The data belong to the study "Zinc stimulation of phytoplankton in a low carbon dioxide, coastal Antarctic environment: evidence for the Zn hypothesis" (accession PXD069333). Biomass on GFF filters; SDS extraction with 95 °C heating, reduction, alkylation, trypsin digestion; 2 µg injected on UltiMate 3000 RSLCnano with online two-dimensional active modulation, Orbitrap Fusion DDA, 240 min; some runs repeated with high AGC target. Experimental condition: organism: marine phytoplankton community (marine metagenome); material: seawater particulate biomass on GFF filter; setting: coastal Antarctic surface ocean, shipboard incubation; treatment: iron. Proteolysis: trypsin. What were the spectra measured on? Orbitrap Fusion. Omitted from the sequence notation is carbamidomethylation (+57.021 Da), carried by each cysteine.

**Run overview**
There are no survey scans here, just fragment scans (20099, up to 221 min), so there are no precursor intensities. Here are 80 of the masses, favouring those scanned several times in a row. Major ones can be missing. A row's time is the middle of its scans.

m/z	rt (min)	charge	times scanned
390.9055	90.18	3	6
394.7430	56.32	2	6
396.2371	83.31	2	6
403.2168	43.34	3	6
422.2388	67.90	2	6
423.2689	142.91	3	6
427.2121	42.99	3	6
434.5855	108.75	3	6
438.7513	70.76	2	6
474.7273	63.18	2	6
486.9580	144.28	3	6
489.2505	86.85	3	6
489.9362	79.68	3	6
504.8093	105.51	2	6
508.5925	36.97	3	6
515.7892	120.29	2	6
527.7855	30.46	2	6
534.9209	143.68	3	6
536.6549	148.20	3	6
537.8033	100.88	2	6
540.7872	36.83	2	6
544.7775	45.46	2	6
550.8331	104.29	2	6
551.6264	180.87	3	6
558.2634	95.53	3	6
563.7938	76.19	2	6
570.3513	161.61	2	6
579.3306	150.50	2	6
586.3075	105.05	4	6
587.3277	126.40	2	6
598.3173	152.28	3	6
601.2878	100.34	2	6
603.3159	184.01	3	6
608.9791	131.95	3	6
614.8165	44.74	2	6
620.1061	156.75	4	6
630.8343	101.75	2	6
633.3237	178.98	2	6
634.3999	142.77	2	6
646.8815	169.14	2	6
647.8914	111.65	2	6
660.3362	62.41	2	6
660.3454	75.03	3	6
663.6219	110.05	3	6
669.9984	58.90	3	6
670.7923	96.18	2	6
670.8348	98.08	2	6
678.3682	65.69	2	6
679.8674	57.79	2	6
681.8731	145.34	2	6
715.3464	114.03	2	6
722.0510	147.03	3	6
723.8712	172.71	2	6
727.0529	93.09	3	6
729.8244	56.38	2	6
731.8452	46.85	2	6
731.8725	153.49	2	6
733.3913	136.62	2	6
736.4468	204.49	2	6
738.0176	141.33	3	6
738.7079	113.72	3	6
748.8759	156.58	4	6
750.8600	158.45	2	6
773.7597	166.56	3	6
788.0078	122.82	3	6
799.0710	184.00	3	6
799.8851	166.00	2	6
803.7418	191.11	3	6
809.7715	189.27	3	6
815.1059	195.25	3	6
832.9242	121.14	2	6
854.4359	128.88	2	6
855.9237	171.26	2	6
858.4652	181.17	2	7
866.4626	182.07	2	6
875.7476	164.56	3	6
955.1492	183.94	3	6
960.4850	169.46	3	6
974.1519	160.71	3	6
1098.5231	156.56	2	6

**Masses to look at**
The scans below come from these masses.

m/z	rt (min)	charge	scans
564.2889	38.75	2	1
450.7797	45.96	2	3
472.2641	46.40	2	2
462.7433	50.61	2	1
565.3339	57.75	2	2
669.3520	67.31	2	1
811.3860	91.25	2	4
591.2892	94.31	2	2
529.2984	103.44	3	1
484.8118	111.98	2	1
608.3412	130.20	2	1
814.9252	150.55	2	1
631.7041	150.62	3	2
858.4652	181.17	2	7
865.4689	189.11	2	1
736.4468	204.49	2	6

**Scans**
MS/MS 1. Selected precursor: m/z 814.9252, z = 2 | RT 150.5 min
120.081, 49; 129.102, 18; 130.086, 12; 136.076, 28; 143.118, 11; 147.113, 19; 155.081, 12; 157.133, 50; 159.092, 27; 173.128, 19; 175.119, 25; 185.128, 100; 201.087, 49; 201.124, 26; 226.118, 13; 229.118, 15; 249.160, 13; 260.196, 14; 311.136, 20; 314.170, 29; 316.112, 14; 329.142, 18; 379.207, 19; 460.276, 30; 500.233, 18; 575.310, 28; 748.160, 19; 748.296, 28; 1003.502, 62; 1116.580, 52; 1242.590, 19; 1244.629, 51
Peak labels: 147.11 y1 +K | 260.20 y2 +L | 460.28 y4 +AE | 1116.58 y10 | 1244.63 y12 +GA | 185.13 b2 +IA | 314.17 b3 +E | 129.10 y1-H2O | 130.09 y1-NH3 | 157.13 a2 | 201.09 int. AE | 201.12 int. LD-CO | 229.12 int. LD | 316.11 int. DEA | 329.14 int. AEAG
Sequences that fit:
* IAEAGALDEALDAELK [0.99]

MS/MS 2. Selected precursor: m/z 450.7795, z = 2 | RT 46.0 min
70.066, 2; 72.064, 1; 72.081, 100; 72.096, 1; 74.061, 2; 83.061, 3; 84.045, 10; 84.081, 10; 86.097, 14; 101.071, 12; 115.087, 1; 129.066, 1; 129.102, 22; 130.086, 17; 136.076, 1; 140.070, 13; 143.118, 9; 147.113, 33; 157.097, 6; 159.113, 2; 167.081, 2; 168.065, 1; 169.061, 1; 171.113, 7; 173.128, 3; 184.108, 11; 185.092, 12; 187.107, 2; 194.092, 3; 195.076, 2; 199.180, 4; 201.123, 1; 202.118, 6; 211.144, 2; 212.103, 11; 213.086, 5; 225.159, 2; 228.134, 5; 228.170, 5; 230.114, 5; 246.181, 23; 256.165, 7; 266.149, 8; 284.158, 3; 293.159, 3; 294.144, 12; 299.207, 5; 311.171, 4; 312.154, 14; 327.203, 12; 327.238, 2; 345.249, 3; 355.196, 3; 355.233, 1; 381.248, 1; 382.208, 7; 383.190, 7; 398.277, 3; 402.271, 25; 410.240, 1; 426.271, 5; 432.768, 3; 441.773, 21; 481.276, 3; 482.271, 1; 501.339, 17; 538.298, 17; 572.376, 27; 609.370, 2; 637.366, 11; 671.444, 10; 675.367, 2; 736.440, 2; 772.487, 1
Peak labels: 147.11 y1 +K | 246.18 y2 +V | 345.25 y3 +V | 402.27 y4 +G | 501.34 y5 +V | 572.38 y6 +A | 671.44 y7 +V | 772.49 y8 +T | 230.11 b2 +QT | 129.10 y1-H2O | 130.09 y1-NH3 | 228.17 y2-H2O | 327.24 y3-H2O | 212.10 b2-H2O | 213.09 b2-NH3 | 311.17 b3-H2O | 312.15 b3-NH3 | 382.21 b4-H2O | 383.19 b4-NH3 | 481.28 b5-H2O | 538.30 b6-H2O | 637.37 b7-H2O | 736.44 b8-H2O | 101.07 a1 | 202.12 a2 | 441.77 precursor-H2O(2+) | 143.12 int. VA-CO | 157.10 int. VG | 171.11 int. VA | 173.13 int. TV-CO | 201.12 int. TV | 228.13 int. AVG | 256.17 int. VGV | 327.20 int. VAVG | 355.23 int. VGVV | 72.08 imm(V) | 74.06 imm(T) | 84.05 imm(Q-NH3) | 84.08 imm(K-NH3)
Sequences that fit:
* QTVAVGVVK [0.99]

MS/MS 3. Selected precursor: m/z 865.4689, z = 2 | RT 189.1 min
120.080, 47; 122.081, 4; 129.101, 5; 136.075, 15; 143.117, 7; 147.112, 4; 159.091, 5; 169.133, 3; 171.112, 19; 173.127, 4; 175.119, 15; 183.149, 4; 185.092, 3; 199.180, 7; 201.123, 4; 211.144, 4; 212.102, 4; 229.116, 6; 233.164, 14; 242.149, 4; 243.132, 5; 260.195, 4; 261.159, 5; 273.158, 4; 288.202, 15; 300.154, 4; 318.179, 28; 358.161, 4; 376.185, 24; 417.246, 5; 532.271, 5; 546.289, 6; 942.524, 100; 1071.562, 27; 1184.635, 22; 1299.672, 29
Peak labels: 175.12 y1 +R | 417.25 y3 +E[Methyl]V | 532.27 y4 +D | 942.52 y8 | 1071.56 y9 +E | 1184.64 y10 +L | 1299.67 y11 +D | 171.11 b2 +AV | 318.18 b3 +F | 546.29 b5 +LD | 143.12 a2 | 173.13 int. TV-CO | 201.12 int. TV | 229.12 int. LD | 233.16 int. FL-CO | 243.13 int. LE | 261.16 int. FL | 358.16 int. DLE | 376.19 int. FLD | 120.08 imm(F)
Sequences that fit:
* AVFLDLEPTVIDE[Methyl]VR [0.80]
* AVFLDLEPTVID[Methyl]EVR [0.05]
* none of these [0.15]

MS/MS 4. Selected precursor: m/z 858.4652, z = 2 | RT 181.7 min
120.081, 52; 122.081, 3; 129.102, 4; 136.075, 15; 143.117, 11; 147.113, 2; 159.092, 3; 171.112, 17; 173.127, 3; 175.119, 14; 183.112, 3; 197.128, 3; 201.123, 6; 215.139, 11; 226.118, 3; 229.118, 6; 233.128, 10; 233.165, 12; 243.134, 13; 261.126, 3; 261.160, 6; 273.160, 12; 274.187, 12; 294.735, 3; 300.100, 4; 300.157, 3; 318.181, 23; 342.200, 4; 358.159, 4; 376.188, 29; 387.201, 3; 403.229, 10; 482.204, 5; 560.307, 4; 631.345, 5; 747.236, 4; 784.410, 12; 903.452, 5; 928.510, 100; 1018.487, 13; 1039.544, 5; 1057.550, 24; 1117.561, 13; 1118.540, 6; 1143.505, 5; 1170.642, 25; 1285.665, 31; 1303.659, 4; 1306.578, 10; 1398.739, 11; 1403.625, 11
Peak labels: 175.12 y1 +R | 274.19 y2 +V | 403.23 y3 +E | 631.35 y5 +ID | 928.51 y8 +PTV | 1057.55 y9 +E | 1170.64 y10 +L | 1285.67 y11 +D | 1398.74 y12 +L | 171.11 b2 +AV | 318.18 b3 +F | 1039.54 y9-H2O | 143.12 a2 | 173.13 int. TV-CO | 183.11 int. TV-H2O | 201.12 int. TV | 215.14 int. LE-CO | 229.12 int. LD | 233.17 int. FL-CO | 243.13 int. LE | 261.16 int. FL | 342.20 int. LDL | 358.16 int. DLE | 376.19 int. FLD | 120.08 imm(F)
Sequences that fit:
* AVFLDLEPTVIDEVR [0.99]

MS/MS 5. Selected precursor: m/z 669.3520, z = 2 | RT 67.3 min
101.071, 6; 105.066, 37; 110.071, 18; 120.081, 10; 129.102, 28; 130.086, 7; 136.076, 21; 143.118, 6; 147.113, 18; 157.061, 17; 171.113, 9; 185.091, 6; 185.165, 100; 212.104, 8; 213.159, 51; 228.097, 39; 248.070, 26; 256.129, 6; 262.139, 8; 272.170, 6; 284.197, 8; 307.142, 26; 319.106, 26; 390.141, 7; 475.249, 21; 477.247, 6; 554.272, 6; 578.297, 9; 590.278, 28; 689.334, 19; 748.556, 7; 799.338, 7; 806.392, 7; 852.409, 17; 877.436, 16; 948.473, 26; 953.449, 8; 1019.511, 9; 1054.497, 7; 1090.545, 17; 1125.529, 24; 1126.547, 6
Peak labels: 147.11 y1 +K | 262.14 y2 +D | 475.25 y4 +NV | 590.28 y5 +N[Deamidated] | 852.41 y7 +YV | 953.45 y8 +T | 1054.50 y9 +T | 1125.53 y10 +A | 213.16 b2 +LV | 284.20 b3 +A | 129.10 y1-H2O | 130.09 y1-NH3 | 554.27 y10-H2O(2+) | 185.17 a2 | 143.12 int. VA-CO | 171.11 int. VA | 136.08 imm(Y)
Sequences that fit:
* LVATTYVN[Deamidated]NVDK [0.95]

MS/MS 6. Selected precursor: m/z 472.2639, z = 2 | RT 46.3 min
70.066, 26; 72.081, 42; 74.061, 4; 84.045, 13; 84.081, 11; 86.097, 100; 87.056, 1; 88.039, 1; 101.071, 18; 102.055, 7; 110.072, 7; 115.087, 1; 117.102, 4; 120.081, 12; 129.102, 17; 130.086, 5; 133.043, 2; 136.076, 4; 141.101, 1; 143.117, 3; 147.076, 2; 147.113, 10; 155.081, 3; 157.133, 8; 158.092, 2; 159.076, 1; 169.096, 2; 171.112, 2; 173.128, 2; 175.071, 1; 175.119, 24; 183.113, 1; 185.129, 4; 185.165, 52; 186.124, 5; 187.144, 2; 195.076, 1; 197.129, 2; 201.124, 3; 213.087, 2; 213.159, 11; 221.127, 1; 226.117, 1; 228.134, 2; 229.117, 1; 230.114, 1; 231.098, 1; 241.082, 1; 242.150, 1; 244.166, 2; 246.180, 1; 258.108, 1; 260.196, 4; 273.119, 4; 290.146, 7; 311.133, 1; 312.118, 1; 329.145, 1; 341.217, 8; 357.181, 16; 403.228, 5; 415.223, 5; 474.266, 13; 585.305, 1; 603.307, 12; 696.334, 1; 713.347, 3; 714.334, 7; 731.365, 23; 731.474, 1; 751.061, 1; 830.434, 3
Peak labels: 175.12 y1 +R | 290.15 y2 +D | 403.23 y3 +L | 474.27 y4 +A | 603.31 y5 +E | 731.37 y6 +Q | 830.43 y7 +V | 213.16 b2 +LV | 341.22 b3 +Q | 158.09 y1-NH3 | 273.12 y2-NH3 | 714.33 y6-NH3 | 357.18 y6-H2O(2+) | 185.17 a2 | 157.13 int. AL-CO | 185.13 int. AL | 201.12 int. LD-CO | 228.13 int. VQ | 229.12 int. LD | 230.11 int. QE-CO | 258.11 int. QE | 311.13 int. QEA-H2O | 329.15 int. QEA | 72.08 imm(V) | 84.05 imm(E-H2O) | 86.10 imm(L/I) | 88.04 imm(D) | 101.07 imm(Q) | 102.06 imm(E)
Sequences that fit:
* LVQEALDR [0.98]

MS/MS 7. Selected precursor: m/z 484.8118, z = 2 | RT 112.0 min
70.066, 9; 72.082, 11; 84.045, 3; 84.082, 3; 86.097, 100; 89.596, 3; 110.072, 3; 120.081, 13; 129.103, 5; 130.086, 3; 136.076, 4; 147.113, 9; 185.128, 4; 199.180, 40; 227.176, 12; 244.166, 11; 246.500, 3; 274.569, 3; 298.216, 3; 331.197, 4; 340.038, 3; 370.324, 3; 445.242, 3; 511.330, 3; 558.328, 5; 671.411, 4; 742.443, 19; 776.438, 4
Peak labels: 147.11 y1 +K | 244.17 y2 +P | 331.20 y3 +S | 445.24 y4 +N | 558.33 y5 +L | 671.41 y6 +L | 742.44 y7 +A | 227.18 b2 +LL | 298.22 b3 +A | 129.10 y1-H2O | 130.09 y1-NH3 | 199.18 a2 | 185.13 int. LA | 70.07 imm(P) | 84.08 imm(K-NH3) | 86.10 imm(L/I)
Sequences that fit:
* LLALLNSPK [0.99]

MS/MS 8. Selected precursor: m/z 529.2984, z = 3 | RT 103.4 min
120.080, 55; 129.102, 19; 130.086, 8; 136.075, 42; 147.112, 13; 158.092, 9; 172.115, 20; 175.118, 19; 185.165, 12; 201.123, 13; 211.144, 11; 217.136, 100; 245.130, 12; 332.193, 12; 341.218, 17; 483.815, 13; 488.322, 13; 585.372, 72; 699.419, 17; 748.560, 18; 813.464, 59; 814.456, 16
Peak labels: -
Sequences that fit: no reliable match

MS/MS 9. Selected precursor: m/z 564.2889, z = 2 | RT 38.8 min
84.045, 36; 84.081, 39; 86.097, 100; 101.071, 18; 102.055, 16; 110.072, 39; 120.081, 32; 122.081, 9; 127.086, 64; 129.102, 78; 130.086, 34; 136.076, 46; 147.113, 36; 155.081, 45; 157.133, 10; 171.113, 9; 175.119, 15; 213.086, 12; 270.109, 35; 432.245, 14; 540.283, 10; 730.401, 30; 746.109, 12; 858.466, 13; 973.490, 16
Peak labels: 147.11 y1 +K | 432.25 y4 +EGV | 730.40 y8 | 858.47 y10 +GA | 973.49 y11 +D | 155.08 b2 +GP | 270.11 b3 +D | 129.10 y1-H2O | 130.09 y1-NH3 | 127.09 a2 | 84.05 imm(E-H2O) | 84.08 imm(K-NH3) | 102.06 imm(E)
Sequences that fit:
* GPDGAGAAVEGVK [0.90]

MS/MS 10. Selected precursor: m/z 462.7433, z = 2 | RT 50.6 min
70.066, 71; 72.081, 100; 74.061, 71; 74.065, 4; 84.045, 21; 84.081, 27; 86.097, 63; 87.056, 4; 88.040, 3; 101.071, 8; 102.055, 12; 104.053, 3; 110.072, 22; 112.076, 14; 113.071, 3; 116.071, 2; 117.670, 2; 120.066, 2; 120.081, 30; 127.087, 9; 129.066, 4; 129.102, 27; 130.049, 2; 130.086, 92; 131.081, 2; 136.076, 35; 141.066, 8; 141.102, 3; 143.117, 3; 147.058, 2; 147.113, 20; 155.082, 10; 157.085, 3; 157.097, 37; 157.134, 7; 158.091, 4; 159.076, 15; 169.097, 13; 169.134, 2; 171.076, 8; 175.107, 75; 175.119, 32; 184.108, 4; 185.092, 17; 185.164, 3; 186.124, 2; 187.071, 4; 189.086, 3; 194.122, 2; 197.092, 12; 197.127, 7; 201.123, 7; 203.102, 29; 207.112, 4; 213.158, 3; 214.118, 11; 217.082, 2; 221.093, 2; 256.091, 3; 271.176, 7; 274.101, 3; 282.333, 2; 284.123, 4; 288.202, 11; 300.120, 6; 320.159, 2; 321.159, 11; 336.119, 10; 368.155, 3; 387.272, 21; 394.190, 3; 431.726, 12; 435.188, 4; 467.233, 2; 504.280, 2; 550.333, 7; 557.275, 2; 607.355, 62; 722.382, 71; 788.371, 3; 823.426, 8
Peak labels: 175.12 y1 +R | 288.20 y2 +L | 387.27 y3 +V | 550.33 y4 +Y | 607.36 y5 +G | 722.38 y6 +D | 823.43 y7 +T | 203.10 b2 +TT | 158.09 y1-NH3 | 271.18 y2-NH3 | 185.09 b2-H2O | 300.12 b3-H2O | 74.06 a1 | 175.11 a2 | 185.16 int. VL-CO | 189.09 int. TD-CO | 213.16 int. VL | 217.08 int. TD | 221.09 int. GY | 256.09 int. TDG-H2O | 274.10 int. TDG | 320.16 int. GYV | 336.12 int. DGY | 435.19 int. DGYV | 72.08 imm(V) | 86.10 imm(L/I) | 88.04 imm(D) | 136.08 imm(Y)
Sequences that fit:
* TTDGYVLR [0.90]

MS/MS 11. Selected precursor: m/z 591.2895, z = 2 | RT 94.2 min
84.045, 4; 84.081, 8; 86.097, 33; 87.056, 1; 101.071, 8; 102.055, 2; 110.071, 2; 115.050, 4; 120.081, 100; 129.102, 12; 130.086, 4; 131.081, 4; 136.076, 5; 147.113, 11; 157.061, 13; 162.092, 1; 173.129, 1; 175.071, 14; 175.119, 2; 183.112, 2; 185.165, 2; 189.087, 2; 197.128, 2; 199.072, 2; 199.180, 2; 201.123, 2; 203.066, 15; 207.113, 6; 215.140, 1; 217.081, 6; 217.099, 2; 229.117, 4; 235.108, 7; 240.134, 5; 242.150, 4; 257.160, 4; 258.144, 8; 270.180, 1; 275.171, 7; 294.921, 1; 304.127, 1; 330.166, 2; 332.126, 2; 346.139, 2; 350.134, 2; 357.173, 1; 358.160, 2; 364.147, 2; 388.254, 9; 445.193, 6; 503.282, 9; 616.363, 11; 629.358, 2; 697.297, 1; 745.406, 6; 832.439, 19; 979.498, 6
Peak labels: 147.11 y1 +K | 275.17 y2 +Q | 388.25 y3 +L | 503.28 y4 +D | 616.36 y5 +I | 745.41 y6 +E | 832.44 y7 +S | 979.50 y8 +F | 203.07 b2 +SD | 350.13 b3 +F | 129.10 y1-H2O | 130.09 y1-NH3 | 257.16 y2-H2O | 258.14 y2-NH3 | 332.13 b3-H2O | 175.07 a2 | 189.09 int. SE-CO | 199.07 int. SE-H2O | 201.12 int. ID-CO | 207.11 int. FS-CO | 217.08 int. SE | 229.12 int. ID | 235.11 int. FS | 242.15 int. LQ | 330.17 int. SEI | 346.14 int. FSE-H2O | 357.17 int. DLQ | 358.16 int. EID | 364.15 int. FSE | 445.19 int. SEID | 84.05 imm(E-H2O) | 84.08 imm(K-NH3) | 86.10 imm(L/I) | 101.07 imm(Q) | 102.06 imm(E) | 120.08 imm(F)
Sequences that fit:
* SDFSEIDLQK [0.99]

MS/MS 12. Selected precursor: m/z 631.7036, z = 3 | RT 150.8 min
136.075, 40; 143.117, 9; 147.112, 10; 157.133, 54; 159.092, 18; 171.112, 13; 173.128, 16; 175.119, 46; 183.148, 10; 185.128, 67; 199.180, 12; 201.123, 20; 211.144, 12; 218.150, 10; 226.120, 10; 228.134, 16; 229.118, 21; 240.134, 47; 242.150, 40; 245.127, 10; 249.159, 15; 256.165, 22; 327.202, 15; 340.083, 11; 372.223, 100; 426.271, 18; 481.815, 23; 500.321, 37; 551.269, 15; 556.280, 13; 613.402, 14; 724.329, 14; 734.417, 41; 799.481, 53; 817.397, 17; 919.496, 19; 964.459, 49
Peak labels: 147.11 y1 +K | 218.15 y2 +A | 372.22 y4 +PG | 613.40 y6 +VK[Methyl] | 799.48 y7 +W | 734.42 y14(2+) | 185.13 b2 +IA | 256.17 b3 +A | 327.20 b4 +A | 426.27 b5 +V | 201.12 y2-NH3 | 249.16 y5-NH3(2+) | 157.13 a2 | 143.12 int. AV-CO | 171.11 int. AV | 226.12 int. PGA | 228.13 int. NI | 242.15 int. AAV | 159.09 imm(W)
Sequences that fit:
* IAAAVLGGVDNIWVK[Methyl]PGAK [0.65]
* none of these [0.35]

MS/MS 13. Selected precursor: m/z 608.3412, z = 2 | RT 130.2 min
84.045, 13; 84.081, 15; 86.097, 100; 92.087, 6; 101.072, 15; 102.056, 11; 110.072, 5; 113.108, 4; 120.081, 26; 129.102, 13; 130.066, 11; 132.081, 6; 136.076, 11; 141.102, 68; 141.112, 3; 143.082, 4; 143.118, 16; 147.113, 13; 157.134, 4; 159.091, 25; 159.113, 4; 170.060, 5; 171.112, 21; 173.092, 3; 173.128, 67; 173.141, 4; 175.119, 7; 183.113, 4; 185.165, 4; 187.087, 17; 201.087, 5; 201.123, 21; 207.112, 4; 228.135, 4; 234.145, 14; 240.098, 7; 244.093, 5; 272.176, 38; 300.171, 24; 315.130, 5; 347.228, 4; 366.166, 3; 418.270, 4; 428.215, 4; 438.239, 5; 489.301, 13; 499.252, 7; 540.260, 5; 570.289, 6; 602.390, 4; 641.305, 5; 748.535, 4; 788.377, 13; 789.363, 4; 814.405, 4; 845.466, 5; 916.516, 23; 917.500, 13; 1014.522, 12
Peak labels: 147.11 y1 +K | 234.15 y2 +S | 347.23 y3 +I | 418.27 y4 +A | 489.30 y5 +A | 602.39 y6 +I | 845.47 y8 +DQ | 916.52 y9 +A | 300.17 b2 +LW | 129.10 y1-H2O | 272.18 a2 | 315.13 int. ADQ | 84.05 imm(Q-NH3) | 84.08 imm(K-NH3) | 86.10 imm(L/I) | 101.07 imm(Q) | 159.09 imm(W)
Sequences that fit:
* LWADQIAAISK [0.99]
Looks chimeric with: VAEQFTAM[Oxidation]FR, charge 2, m/z 608.29; its peaks: 171.11 b2 | 175.12 y1 | 428.22 b4 | 540.26 y4 | 641.31 y5 | 788.38 y6

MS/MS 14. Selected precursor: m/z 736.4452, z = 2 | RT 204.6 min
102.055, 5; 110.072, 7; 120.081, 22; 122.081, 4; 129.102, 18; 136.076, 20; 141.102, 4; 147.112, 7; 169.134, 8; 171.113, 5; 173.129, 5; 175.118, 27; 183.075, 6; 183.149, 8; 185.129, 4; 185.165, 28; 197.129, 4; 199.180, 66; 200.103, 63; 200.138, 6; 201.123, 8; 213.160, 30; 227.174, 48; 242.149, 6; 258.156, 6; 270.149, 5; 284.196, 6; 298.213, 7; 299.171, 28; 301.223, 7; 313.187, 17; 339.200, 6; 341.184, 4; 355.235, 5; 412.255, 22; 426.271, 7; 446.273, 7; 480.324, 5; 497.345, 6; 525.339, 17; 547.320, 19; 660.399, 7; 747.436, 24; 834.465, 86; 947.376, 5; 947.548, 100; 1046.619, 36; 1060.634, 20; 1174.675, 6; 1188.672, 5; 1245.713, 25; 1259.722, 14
Peak labels: 175.12 y1 +R | 446.27 y4 +ASL | 547.32 y5 +T | 660.40 y6 +L | 747.44 y7 +S | 834.47 y8 +S | 947.55 y9 +I | 1046.62 y10 +V | 1174.68 y11 +Q | 1245.71 y12 +A | 227.17 b2 +LI | 298.21 b3 +A | 426.27 b4 +Q | 525.34 b5 +V | 199.18 a2 | 497.35 a5 | 173.13 int. IS-CO | 185.13 int. IA | 185.17 int. VI-CO | 200.10 int. AQ | 201.12 int. IS | 213.16 int. VI | 299.17 int. AQV | 313.19 int. IAQ | 412.26 int. IAQV
Sequences that fit:
* LIAQVISSLTASLR [0.90]

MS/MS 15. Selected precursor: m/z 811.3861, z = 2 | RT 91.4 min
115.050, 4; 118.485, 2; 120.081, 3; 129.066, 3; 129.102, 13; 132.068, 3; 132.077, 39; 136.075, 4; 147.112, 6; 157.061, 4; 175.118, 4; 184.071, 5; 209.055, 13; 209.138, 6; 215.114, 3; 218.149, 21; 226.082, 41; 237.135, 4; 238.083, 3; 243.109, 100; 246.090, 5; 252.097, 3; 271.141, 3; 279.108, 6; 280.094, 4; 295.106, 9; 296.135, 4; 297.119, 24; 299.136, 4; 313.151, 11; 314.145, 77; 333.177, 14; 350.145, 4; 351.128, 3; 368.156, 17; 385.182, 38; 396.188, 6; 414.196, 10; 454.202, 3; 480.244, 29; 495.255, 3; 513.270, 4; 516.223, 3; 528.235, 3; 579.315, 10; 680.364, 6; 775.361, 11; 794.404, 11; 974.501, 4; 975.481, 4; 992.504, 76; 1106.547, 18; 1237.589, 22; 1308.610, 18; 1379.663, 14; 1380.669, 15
Peak labels: 147.11 y1 +K | 218.15 y2 +A | 333.18 y3 +D | 480.24 y4 +F | 579.32 y5 +V | 680.36 y6 +T | 794.40 y7 +N | 992.50 y9 +PT | 1106.55 y10 +N | 1237.59 y11 +M | 1379.66 y13 +AA | 243.11 b2 +NQ | 314.15 b3 +A | 385.18 b4 +A | 516.22 b5 +M | 129.10 y1-H2O | 974.50 y9-H2O | 975.48 y9-NH3 | 226.08 b2-NH3 | 296.14 b3-H2O | 297.12 b3-NH3 | 368.16 b4-NH3 | 215.11 a2 | 246.09 int. MN | 271.14 int. QAA | 313.15 int. NPT | 414.20 int. PTNT | 513.27 int. PTNTV | 120.08 imm(F) | 1380.67 y13 M+1
Sequences that fit:
* NQAAMNPTNTVFDAK [0.75]
* none of these [0.25]

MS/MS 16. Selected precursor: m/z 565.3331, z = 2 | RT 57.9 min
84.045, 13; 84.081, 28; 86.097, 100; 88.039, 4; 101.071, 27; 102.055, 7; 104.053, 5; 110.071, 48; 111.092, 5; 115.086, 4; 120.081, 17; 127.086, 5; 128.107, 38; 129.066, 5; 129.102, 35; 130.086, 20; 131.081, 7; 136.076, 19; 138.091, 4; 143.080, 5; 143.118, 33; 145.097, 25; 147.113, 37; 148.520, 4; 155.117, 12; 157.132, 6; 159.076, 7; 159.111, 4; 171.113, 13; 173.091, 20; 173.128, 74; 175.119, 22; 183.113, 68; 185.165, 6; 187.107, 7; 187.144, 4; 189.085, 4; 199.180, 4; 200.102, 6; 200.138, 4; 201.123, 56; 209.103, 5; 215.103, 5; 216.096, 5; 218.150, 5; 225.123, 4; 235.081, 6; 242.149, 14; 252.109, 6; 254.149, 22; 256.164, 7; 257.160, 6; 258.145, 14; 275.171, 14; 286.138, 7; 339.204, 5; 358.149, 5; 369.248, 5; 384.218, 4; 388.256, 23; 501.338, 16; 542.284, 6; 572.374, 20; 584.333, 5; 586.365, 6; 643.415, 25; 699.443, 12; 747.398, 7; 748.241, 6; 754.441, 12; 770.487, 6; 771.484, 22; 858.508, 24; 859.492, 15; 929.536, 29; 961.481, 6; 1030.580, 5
Peak labels: 147.11 y1 +K | 275.17 y2 +Q | 388.26 y3 +L | 501.34 y4 +L | 572.37 y5 +A | 643.42 y6 +A | 771.48 y7 +Q | 858.51 y8 +S | 929.54 y9 +A | 1030.58 y10 +T | 201.12 b2 +VT | 129.10 y1-H2O | 130.09 y1-NH3 | 257.16 y2-H2O | 258.15 y2-NH3 | 754.44 y7-NH3 | 183.11 b2-H2O | 254.15 b3-H2O | 173.13 a2 | 115.09 int. AA-CO | 131.08 int. AS-CO | 143.08 int. AA | 145.10 int. TA-CO | 159.08 int. AS | 173.09 int. TA | 200.10 int. QA | 216.10 int. SQ | 242.15 int. LQ | 256.16 int. AAL | 369.25 int. AALL | 84.05 imm(Q-NH3) | 84.08 imm(K-NH3) | 86.10 imm(L/I) | 101.07 imm(Q)
Sequences that fit:
* VTASQAALLQK [0.99]

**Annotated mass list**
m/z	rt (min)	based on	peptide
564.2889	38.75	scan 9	GPDGAGAAVEGVK
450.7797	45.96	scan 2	QTVAVGVVK
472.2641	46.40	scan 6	LVQEALDR
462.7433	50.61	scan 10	TTDGYVLR
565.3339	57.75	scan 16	VTASQAALLQK
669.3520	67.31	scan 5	LVATTYVN[Deamidated]NVDK
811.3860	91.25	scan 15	NQAAMNPTNTVFDAK (uncertain)
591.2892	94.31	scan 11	SDFSEIDLQK
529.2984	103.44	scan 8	unknown
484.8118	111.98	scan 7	LLALLNSPK
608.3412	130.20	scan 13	LWADQIAAISK
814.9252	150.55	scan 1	IAEAGALDEALDAELK
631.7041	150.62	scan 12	IAAAVLGGVDNIWVK[Methyl]PGAK (uncertain)
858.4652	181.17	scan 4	AVFLDLEPTVIDEVR
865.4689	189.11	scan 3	AVFLDLEPTVIDE[Methyl]VR (site uncertain)
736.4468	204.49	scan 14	LIAQVISSLTASLR